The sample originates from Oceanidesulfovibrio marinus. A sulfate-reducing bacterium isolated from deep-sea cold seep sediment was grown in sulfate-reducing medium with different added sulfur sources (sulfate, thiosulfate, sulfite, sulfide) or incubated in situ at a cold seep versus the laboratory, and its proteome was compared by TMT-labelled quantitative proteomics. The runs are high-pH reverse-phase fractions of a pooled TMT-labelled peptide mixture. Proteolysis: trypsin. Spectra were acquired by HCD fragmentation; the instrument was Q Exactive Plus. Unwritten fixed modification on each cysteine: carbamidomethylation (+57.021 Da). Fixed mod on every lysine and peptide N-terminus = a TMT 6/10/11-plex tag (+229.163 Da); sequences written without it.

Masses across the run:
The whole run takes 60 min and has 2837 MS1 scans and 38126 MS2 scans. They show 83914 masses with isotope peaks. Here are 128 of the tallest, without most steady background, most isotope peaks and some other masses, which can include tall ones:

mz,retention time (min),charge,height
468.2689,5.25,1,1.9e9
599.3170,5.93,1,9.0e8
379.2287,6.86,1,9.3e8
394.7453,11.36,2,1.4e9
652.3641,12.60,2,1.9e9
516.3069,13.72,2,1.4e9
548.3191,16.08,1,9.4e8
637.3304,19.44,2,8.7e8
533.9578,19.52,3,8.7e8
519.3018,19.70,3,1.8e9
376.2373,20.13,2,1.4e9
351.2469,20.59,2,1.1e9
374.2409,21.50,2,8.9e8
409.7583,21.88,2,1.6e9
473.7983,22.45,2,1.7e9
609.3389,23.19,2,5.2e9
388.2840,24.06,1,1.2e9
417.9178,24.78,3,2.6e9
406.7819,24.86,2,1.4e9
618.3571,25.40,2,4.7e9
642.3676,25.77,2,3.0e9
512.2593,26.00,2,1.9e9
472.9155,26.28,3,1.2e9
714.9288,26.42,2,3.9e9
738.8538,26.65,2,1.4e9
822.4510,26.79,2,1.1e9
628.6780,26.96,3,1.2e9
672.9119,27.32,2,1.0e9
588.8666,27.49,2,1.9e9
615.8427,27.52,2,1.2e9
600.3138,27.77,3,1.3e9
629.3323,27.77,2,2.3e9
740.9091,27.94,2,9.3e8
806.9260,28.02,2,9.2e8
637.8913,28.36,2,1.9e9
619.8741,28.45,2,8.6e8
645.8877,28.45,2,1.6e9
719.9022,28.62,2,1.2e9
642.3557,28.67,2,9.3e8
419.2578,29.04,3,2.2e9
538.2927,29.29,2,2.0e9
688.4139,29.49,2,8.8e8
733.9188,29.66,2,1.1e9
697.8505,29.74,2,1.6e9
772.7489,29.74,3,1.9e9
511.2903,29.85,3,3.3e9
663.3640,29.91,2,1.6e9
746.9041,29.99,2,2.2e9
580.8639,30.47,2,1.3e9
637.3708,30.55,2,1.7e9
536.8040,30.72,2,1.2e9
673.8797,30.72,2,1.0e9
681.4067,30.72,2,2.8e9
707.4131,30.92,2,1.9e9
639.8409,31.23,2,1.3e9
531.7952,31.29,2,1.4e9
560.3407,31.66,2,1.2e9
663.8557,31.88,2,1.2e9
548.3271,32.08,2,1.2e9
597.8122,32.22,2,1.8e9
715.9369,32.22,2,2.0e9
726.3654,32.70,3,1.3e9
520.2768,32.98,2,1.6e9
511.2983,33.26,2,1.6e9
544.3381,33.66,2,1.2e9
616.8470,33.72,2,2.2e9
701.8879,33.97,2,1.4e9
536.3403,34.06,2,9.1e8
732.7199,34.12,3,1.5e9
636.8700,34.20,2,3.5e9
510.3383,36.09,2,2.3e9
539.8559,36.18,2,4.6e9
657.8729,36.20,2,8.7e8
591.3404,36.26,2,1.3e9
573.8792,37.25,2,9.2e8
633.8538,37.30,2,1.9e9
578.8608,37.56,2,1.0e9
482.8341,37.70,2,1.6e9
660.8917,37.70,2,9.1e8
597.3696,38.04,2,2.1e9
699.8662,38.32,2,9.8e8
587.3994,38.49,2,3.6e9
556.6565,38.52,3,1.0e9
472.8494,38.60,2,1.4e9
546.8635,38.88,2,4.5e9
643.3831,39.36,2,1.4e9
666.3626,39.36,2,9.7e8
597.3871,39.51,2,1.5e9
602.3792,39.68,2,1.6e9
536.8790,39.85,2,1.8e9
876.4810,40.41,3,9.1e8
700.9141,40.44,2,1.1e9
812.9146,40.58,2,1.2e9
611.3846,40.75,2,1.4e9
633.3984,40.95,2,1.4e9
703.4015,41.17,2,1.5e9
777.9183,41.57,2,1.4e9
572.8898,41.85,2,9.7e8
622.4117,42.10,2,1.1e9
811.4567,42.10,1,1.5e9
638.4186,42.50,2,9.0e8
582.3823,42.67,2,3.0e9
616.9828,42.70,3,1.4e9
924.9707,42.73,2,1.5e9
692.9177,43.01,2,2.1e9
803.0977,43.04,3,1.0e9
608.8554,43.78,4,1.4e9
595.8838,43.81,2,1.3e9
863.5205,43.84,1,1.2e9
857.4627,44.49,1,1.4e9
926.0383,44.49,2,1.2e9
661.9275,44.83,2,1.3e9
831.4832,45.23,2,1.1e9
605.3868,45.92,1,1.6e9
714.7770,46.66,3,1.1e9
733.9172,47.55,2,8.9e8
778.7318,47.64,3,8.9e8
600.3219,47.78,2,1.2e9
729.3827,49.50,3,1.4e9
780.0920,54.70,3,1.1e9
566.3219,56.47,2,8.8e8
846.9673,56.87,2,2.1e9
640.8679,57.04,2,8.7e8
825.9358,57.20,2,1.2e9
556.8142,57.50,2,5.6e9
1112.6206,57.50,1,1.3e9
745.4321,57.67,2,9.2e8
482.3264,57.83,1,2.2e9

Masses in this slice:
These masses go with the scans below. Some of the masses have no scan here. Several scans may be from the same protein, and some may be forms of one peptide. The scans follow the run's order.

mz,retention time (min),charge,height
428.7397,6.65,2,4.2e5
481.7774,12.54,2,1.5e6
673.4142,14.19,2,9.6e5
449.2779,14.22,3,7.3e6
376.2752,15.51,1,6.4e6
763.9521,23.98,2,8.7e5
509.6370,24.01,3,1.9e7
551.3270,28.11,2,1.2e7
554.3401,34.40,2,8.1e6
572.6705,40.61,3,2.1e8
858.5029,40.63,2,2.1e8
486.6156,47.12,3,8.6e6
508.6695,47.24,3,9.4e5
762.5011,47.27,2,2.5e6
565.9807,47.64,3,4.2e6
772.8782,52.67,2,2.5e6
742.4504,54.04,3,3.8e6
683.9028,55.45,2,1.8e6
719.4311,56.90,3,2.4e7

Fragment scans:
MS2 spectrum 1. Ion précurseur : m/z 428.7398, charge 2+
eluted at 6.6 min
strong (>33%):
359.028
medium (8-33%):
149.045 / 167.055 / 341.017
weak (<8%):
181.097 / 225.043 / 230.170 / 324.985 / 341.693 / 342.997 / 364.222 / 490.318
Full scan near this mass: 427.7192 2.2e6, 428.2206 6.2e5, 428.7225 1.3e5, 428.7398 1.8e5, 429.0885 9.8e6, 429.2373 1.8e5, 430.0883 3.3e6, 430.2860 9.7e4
Marked peaks: none made
Best hit: unknown

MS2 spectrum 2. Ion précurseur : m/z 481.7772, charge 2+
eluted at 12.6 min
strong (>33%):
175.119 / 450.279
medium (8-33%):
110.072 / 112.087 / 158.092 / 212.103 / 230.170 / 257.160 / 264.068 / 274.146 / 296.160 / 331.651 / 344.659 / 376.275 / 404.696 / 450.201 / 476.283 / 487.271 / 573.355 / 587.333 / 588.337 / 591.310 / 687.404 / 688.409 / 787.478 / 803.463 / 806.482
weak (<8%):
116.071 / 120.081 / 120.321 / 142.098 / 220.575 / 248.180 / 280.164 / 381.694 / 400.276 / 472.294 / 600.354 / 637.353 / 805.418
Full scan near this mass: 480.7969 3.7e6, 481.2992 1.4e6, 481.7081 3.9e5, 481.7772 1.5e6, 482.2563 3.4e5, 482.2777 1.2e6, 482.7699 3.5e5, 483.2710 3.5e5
Marked peaks: 175.119 is y1, 476.283 is y4, 591.310 is y5, 296.160 is y5++, 487.271 is b3, 600.354 is b4, 158.092 is y1-NH3, 112.087 is imm(R-NH3), 230.170 is tag ion
Best hit: AADLSTR
Est. probability: 60%
Alternative assignments: anything else, probability 40%
Protein: Efflux RND transporter permease subunit (E8L03_08480, A0ABX6NFZ6), if the peptide is right

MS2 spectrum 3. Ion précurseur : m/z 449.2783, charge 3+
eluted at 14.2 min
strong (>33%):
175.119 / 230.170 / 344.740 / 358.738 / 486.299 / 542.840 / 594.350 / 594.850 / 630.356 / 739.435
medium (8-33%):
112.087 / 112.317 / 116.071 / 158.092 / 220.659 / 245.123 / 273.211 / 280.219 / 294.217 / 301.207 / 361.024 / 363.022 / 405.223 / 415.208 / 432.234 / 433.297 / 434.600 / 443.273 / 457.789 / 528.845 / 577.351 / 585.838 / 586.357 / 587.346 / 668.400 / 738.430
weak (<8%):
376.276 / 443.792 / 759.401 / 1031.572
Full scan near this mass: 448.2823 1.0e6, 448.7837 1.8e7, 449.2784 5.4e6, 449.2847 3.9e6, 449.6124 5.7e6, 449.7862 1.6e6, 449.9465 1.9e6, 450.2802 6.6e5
Marked peaks: 175.119 is y1, 630.356 is y6, 759.401 is y7, 294.217 is b1++, 358.738 is b2++, 457.789 is b4++, 486.299 is b5++, 542.840 is b6++, 586.357 is b7++, 158.092 is y1-NH3, 245.123 is y2-NH3, 577.351 is b7-H2O++, 443.273 is prec-H2O+++, 112.087 is imm(R-NH3), 230.170 is tag ion
Best hit: KEPTGLSR
Est. probability: 99%
Alternative assignments: none in contention
Protein: FUSC family protein (E8L03_10350, A0ABX6NFB6)

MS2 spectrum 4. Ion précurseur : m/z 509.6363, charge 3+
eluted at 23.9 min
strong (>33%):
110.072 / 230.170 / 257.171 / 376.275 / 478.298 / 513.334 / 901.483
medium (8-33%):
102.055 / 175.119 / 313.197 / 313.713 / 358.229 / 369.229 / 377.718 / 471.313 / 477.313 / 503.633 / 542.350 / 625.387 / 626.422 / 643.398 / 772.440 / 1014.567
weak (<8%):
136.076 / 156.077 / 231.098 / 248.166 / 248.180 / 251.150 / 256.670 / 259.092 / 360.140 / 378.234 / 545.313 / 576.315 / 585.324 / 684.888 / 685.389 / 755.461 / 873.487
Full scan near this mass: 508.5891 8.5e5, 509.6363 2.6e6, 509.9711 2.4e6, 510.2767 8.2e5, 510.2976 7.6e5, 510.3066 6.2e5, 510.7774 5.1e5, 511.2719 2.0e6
Marked peaks: 376.275 is y1, 513.334 is y2, 257.171 is y2++, 626.422 is y3, 313.713 is y3++, 755.461 is y4, 378.234 is y4++, 358.229 is b1, 471.313 is b2, 542.350 is b3, 643.398 is b4, 772.440 is b5, 901.483 is b6, 1014.567 is b7, 576.315 is b8++, 369.229 is y4-H2O++, 625.387 is b4-H2O, 873.487 is a6, 503.633 is prec-H2O+++, 231.098 is int(TE), 251.150 is int(LH), 259.092 is int(EE), 360.140 is int(TEE), 102.055 is imm(E), 110.072 is imm(H), 230.170 is tag ion
Best hit: QLATEELHK
Est. probability: 99%
Alternative assignments: none in contention
Protein: FUSC family protein (E8L03_10350, A0ABX6NFB6)

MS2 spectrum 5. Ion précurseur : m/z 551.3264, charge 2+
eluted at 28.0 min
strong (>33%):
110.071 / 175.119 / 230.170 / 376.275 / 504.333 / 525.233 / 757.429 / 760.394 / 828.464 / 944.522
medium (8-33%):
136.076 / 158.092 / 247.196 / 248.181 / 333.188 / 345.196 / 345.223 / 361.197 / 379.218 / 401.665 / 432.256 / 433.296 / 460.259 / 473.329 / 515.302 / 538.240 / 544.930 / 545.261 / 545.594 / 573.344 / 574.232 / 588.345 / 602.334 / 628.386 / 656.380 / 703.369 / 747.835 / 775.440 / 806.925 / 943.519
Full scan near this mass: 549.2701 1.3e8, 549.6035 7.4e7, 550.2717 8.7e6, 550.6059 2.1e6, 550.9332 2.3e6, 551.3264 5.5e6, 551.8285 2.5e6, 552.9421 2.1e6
Marked peaks: 175.119 is y1, 345.223 is y3, 345.196 is b1, 515.302 is b3, 628.386 is b4, 757.429 is b5, 828.464 is b6, 158.092 is y1-NH3, 230.170 is tag ion
Best hit: DAVLEAVR
Est. probability: 99%
Alternative assignments: none in contention
Protein: Efflux RND transporter permease subunit (E8L03_08480, A0ABX6NFZ6)

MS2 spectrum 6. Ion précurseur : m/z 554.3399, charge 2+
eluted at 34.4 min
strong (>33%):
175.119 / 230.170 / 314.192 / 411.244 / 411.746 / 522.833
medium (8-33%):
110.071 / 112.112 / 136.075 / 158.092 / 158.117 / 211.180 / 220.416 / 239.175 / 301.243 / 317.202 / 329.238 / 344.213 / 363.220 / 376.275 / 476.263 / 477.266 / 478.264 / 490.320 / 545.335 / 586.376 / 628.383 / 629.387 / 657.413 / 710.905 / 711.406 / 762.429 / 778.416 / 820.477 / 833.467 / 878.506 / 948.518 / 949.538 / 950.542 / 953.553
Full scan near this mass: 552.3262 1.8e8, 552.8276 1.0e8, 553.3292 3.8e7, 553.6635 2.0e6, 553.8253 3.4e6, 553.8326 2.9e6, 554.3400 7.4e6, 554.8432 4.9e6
Marked peaks: 175.119 is y1, 317.202 is b1, 586.376 is b4, 657.413 is b5, 820.477 is b6, 158.092 is y1-NH3, 545.335 is prec-H2O++, 136.075 is imm(Y), 230.170 is tag ion
Best hit: SVGLAYLR
Est. probability: 99%
Alternative assignments: none in contention
Protein: diguanylate cyclase (DQK91_20835, A0A6P1ZAX4)

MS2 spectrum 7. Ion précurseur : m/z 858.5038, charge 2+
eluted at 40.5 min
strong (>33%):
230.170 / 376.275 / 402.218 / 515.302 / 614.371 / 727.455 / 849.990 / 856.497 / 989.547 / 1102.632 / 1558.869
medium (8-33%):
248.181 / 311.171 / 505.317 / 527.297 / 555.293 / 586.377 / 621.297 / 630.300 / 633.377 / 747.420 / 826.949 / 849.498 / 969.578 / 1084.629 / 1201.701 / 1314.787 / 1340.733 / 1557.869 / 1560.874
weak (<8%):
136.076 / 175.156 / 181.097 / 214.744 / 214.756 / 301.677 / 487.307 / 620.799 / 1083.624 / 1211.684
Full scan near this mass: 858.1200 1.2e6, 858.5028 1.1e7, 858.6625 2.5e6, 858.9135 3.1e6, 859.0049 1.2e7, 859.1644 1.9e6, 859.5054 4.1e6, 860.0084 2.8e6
Marked peaks: 376.275 is y1, 505.317 is y2, 633.377 is y3, 747.420 is y4, 989.547 is y6, 1102.632 is y7, 1201.701 is y8, 1314.787 is y9, 402.218 is b2, 515.302 is b3, 614.371 is b4, 727.455 is b5, 856.497 is b6, 969.578 is b7, 1083.624 is b8, 1211.684 is b9, 1340.733 is b10, 1084.629 is y7-H2O, 487.307 is a3, 586.377 is a4, 849.498 is prec-H2O++, 849.990 is prec-NH3++, 230.170 is tag ion
Best hit: GDIVIELNQEK
Est. probability: 99%
Alternative assignments: none in contention
Protein: Peptidyl-prolyl cis-trans isomerase (DQK91_13700, A0A6P1ZFC3)

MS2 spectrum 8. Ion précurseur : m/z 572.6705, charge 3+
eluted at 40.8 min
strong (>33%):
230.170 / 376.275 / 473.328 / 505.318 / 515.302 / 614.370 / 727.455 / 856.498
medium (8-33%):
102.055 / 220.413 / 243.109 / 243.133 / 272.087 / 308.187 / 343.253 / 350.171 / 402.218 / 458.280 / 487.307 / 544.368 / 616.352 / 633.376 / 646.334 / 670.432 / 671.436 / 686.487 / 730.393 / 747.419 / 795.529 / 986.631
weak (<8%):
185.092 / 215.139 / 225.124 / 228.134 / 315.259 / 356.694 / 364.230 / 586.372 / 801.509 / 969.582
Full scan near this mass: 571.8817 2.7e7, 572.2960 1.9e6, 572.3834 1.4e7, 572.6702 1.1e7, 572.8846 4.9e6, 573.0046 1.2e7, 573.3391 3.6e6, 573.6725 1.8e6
Same neutral mass as scan 7, in a different charge state and at about the same time. Recurring here: that scan's b4, b5, b6, b7, y1, y2, y3 and y4.
Marked peaks: 376.275 is y1, 505.318 is y2, 633.376 is y3, 747.419 is y4, 402.218 is b2, 515.302 is b3, 614.370 is b4, 727.455 is b5, 856.498 is b6, 969.582 is b7, 616.352 is y3-NH3, 308.187 is y3-H2O++, 730.393 is y4-NH3, 487.307 is a3, 586.372 is a4, 215.139 is int(IE-CO), 225.124 is int(IE-H2O), 228.134 is int(LN), 243.109 is int(NQ), 243.133 is int(IE), 102.055 is imm(E), 230.170 is tag ion
Best hit: GDIVIELNQEK
Est. probability: 99%
Alternative assignments: none in contention
Protein: Peptidyl-prolyl cis-trans isomerase (DQK91_13700, A0A6P1ZFC3)

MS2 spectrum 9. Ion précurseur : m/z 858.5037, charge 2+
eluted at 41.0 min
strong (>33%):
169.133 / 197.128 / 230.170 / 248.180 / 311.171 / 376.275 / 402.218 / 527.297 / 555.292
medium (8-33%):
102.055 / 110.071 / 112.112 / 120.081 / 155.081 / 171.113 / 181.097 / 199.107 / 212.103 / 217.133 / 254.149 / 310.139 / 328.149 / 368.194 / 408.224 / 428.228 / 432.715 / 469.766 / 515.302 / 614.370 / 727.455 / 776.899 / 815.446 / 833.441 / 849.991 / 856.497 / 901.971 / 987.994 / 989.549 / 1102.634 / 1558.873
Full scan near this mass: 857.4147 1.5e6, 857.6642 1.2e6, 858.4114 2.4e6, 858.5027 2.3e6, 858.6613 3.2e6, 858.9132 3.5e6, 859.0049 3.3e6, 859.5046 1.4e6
Same precursor as scan 7. Shared peaks include that scan's b2, b3, b4, b5, b6, y1, y6 and y7.
Marked peaks: 376.275 is y1, 989.549 is y6, 1102.634 is y7, 402.218 is b2, 515.302 is b3, 614.370 is b4, 727.455 is b5, 856.497 is b6, 849.991 is prec-NH3++, 102.055 is imm(E), 230.170 is tag ion
Best hit: GDIVIELNQEK
Est. probability: 99%
Alternative assignments: none in contention
Protein: Peptidyl-prolyl cis-trans isomerase (DQK91_13700, A0A6P1ZFC3)

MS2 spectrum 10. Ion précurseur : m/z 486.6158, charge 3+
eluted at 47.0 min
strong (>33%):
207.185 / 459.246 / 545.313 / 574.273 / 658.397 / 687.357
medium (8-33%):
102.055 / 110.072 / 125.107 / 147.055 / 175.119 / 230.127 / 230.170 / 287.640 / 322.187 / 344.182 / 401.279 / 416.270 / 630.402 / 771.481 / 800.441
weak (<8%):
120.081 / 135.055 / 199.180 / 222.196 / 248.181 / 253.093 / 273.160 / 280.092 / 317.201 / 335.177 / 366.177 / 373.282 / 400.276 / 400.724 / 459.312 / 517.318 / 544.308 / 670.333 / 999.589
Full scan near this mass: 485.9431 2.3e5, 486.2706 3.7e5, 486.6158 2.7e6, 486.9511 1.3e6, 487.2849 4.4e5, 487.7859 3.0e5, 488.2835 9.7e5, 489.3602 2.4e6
Marked peaks: 175.119 is y1, 322.187 is y2, 459.246 is y3, 230.127 is y3++, 574.273 is y4, 287.640 is y4++, 687.357 is y5, 344.182 is y5++, 800.441 is y6, 400.724 is y6++, 317.201 is b1, 416.270 is b2, 545.313 is b3, 658.397 is b4, 771.481 is b5, 999.589 is b7, 670.333 is y5-NH3, 335.177 is y5-H2O++, 517.318 is a3, 630.402 is a4, 253.093 is int(DH), 366.177 is int(LDH), 102.055 is imm(E), 110.072 is imm(H), 120.081 is imm(F), 230.170 is tag ion
Best hit: SVELLLDHFR
Est. probability: 99%
Alternative assignments: none in contention
Protein: Uncharacterized protein (E8L03_11095, A0ABX6NFP9)

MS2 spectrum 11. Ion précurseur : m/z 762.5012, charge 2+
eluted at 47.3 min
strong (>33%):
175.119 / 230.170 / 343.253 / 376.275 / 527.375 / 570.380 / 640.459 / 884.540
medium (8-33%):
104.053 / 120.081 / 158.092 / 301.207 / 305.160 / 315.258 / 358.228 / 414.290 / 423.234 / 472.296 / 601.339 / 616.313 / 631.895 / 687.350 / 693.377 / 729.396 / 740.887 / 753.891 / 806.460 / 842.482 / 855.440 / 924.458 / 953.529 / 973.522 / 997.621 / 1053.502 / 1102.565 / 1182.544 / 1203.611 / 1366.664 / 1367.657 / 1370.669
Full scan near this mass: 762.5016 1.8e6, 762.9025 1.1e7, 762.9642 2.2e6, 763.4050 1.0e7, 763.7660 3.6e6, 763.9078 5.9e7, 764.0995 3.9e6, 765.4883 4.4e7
Marked peaks: 376.275 is y1, 884.540 is y7, 997.621 is y8, 301.207 is b1, 414.290 is b2, 527.375 is b3, 640.459 is b4, 230.170 is tag ion
Best hit: AIILPGSGPLK
Est. probability: 99%
Alternative assignments: none in contention
Protein: diguanylate cyclase (DQK91_20835, A0A6P1ZAX4)

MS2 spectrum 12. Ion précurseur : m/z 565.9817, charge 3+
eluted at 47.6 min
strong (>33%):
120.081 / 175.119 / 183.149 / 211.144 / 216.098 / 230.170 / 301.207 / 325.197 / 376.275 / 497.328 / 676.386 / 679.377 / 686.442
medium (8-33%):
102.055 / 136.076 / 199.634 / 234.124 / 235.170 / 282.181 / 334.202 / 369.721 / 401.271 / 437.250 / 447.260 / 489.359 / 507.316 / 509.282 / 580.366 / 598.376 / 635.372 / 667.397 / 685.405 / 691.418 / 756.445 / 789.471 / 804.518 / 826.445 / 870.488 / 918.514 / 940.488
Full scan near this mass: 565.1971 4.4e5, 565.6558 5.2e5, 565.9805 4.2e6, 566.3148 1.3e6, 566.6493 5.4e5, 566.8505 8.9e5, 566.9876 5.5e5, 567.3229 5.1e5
Marked peaks: 175.119 is y1, 437.250 is y3, 679.377 is y5, 826.445 is y6, 940.488 is y7, 301.207 is b1, 497.328 is b3, 598.376 is b4, 685.405 is b5, 756.445 is b6, 870.488 is b7, 580.366 is b4-H2O, 667.397 is b5-H2O, 102.055 is imm(E), 120.081 is imm(F), 136.076 is imm(Y), 230.170 is tag ion
Best hit: APVTSANFLEYVR
Est. probability: 99%
Alternative assignments: none in contention
Protein: Peptidyl-prolyl cis-trans isomerase (DQK91_13700, A0A6P1ZFC3)

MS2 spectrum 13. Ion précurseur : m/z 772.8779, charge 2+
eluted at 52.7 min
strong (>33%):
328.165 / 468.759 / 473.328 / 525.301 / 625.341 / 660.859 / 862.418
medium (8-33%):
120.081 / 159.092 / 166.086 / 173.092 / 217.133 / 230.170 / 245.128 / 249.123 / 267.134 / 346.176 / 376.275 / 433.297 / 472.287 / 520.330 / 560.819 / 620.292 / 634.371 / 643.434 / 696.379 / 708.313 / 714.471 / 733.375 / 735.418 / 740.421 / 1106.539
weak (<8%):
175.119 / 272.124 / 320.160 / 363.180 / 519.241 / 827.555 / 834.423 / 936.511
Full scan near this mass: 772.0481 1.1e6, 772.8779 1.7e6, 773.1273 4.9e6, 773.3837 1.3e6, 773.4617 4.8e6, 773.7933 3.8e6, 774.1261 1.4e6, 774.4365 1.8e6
Marked peaks: 166.086 is y1, 267.134 is y2, 519.241 is b2, 620.292 is b3, 733.375 is b4, 862.418 is b5, 1106.539 is b7, 249.123 is y2-H2O, 320.160 is y3-H2O, 834.423 is a5, 328.165 is int(PFT-H2O), 346.176 is int(PFT), 120.081 is imm(F), 230.170 is tag ion
Best hit: CETLEPFTATF
Est. probability: 99%
Alternative assignments: none in contention
Protein: diguanylate cyclase (DQK91_20835, A0A6P1ZAX4)

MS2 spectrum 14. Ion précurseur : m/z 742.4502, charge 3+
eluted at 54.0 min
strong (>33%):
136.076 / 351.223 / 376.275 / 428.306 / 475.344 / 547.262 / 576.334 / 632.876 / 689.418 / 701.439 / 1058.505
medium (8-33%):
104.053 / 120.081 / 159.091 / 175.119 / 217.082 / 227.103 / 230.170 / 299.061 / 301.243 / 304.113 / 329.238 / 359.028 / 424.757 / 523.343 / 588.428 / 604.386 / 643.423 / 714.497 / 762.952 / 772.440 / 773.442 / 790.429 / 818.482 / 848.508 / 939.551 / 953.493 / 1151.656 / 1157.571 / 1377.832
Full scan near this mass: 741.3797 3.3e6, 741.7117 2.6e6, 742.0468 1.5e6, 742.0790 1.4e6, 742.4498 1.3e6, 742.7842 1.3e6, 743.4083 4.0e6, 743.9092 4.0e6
Marked peaks: 376.275 is y1, 475.344 is y2, 604.386 is y3, 701.439 is y4, 351.223 is y4++, 848.508 is y5, 424.757 is y5++, 1151.656 is b8, 576.334 is b8++, 632.876 is b9++, 1377.832 is b10, 689.418 is b10++, 762.952 is b11++, 227.103 is int(PE), 120.081 is imm(F), 230.170 is tag ion
Best hit: IRPEPSLELLFPEVK
Est. probability: 99%
Alternative assignments: none in contention
Protein: Efflux RND transporter permease subunit (E8L03_08480, A0ABX6NFZ6)

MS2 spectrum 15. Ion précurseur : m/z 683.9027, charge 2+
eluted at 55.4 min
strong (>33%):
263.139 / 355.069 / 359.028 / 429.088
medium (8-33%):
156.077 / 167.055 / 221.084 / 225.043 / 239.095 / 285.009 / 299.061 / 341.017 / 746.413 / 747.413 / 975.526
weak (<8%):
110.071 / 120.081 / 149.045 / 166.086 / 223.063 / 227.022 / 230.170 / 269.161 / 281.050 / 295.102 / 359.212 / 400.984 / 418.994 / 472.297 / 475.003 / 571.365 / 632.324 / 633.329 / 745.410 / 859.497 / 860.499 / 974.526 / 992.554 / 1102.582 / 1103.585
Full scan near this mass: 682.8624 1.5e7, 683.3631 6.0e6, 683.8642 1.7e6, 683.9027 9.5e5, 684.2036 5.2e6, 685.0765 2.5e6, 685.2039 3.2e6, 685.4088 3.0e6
Marked peaks: 156.077 is y1, 269.161 is y2, 571.365 is b3, 110.071 is imm(H), 230.170 is tag ion
Best hit: LIDPLM[+15.9949]GIIH
Est. probability: 25%
Alternative assignments: anything else, probability 75%
Protein: Efflux RND transporter permease subunit (E8L03_08480, A0ABX6NFZ6), if the peptide is right

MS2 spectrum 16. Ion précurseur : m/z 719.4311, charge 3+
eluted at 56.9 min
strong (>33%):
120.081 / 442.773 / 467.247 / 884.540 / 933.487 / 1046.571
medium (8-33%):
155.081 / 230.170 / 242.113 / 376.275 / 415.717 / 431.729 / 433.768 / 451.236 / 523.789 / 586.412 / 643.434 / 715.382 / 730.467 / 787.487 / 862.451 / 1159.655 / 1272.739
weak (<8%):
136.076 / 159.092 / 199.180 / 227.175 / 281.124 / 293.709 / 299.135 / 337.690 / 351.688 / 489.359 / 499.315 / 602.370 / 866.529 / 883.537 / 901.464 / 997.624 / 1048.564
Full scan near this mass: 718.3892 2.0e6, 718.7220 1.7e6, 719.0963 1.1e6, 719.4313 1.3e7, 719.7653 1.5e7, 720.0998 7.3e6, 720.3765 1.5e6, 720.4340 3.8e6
Relative to scan 11, the neutral mass is about 632.28 Da heavier. Shared peaks include that scan's y1, y7 and y8. Shifted by that mass: scan 11's b1 to 933.487 (b7 here), b2 to 1046.571 (b8 here), b3 to 1159.655 (b9 here), b4 to 1272.739 (b10 here).
Marked peaks: 376.275 is y1, 489.359 is y2, 586.412 is y3, 293.709 is y3++, 643.434 is y4, 730.467 is y5, 787.487 is y6, 884.540 is y7, 442.773 is y7++, 997.624 is y8, 499.315 is y8++, 715.382 is b5, 862.451 is b6, 933.487 is b7, 1046.571 is b8, 1159.655 is b9, 1272.739 is b10, 866.529 is y7-H2O, 433.768 is y7-H2O++, 155.081 is int(PG), 199.180 is int(II-CO), 227.175 is int(II), 242.113 is int(PGS), 299.135 is int(PGSG), 120.081 is imm(F), 230.170 is tag ion
Best hit: IGGEEFAIILPGSGPLK
Est. probability: 99%
Alternative assignments: none in contention
Protein: diguanylate cyclase (DQK91_20835, A0A6P1ZAX4)

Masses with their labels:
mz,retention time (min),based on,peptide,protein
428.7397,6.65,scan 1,unknown,-
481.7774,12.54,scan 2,AADLSTR (uncertain),"Efflux RND transporter permease subunit (A0ABX6NFZ6), if the peptide is right"
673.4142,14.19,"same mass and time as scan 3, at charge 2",KEPTGLSR,FUSC family protein (A0ABX6NFB6)
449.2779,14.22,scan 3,KEPTGLSR,FUSC family protein (A0ABX6NFB6)
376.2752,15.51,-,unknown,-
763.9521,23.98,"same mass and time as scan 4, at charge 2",QLATEELHK,FUSC family protein (A0ABX6NFB6)
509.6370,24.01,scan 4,QLATEELHK,FUSC family protein (A0ABX6NFB6)
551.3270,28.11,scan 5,DAVLEAVR,Efflux RND transporter permease subunit (A0ABX6NFZ6)
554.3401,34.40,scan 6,SVGLAYLR,diguanylate cyclase (A0A6P1ZAX4)
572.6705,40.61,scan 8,GDIVIELNQEK,Peptidyl-prolyl cis-trans isomerase (A0A6P1ZFC3)
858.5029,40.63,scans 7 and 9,GDIVIELNQEK,Peptidyl-prolyl cis-trans isomerase (A0A6P1ZFC3)
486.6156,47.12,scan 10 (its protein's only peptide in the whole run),SVELLLDHFR,Uncharacterized protein (A0ABX6NFP9) (rests on one peptide)
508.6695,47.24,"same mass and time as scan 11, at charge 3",AIILPGSGPLK,diguanylate cyclase (A0A6P1ZAX4)
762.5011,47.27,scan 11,AIILPGSGPLK,diguanylate cyclase (A0A6P1ZAX4)
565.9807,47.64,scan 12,APVTSANFLEYVR,Peptidyl-prolyl cis-trans isomerase (A0A6P1ZFC3)
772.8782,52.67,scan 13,CETLEPFTATF,diguanylate cyclase (A0A6P1ZAX4)
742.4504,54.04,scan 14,IRPEPSLELLFPEVK,Efflux RND transporter permease subunit (A0ABX6NFZ6)
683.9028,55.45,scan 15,LIDPLM[+15.9949]GIIH (only a guess),"Efflux RND transporter permease subunit (A0ABX6NFZ6), if the peptide is right"
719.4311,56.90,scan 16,IGGEEFAIILPGSGPLK,diguanylate cyclase (A0A6P1ZAX4)

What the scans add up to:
- Scans 3 and 4: 2 peptides of FUSC family protein (E8L03_10350, A0ABX6NFB6). These scans cover residues 217-224 and 252-260 of its 371 residues.
- Scans 5 and 14: 2 peptides of Efflux RND transporter permease subunit (E8L03_08480, A0ABX6NFZ6). These scans cover residues 709-723 and 969-976 of its 1060 residues. Scans 2 and 15 may belong here too.
- Scans 6, 11, 13 and 16: 4 peptides of diguanylate cyclase (DQK91_20835, A0A6P1ZAX4). These scans cover residues 201-217 and 236-254 of its 310 residues.
- Scans 7, 8, 9 and 12: 2 peptides of Peptidyl-prolyl cis-trans isomerase (DQK91_13700, A0A6P1ZFC3). These scans cover residues 9-32 of its 168 residues.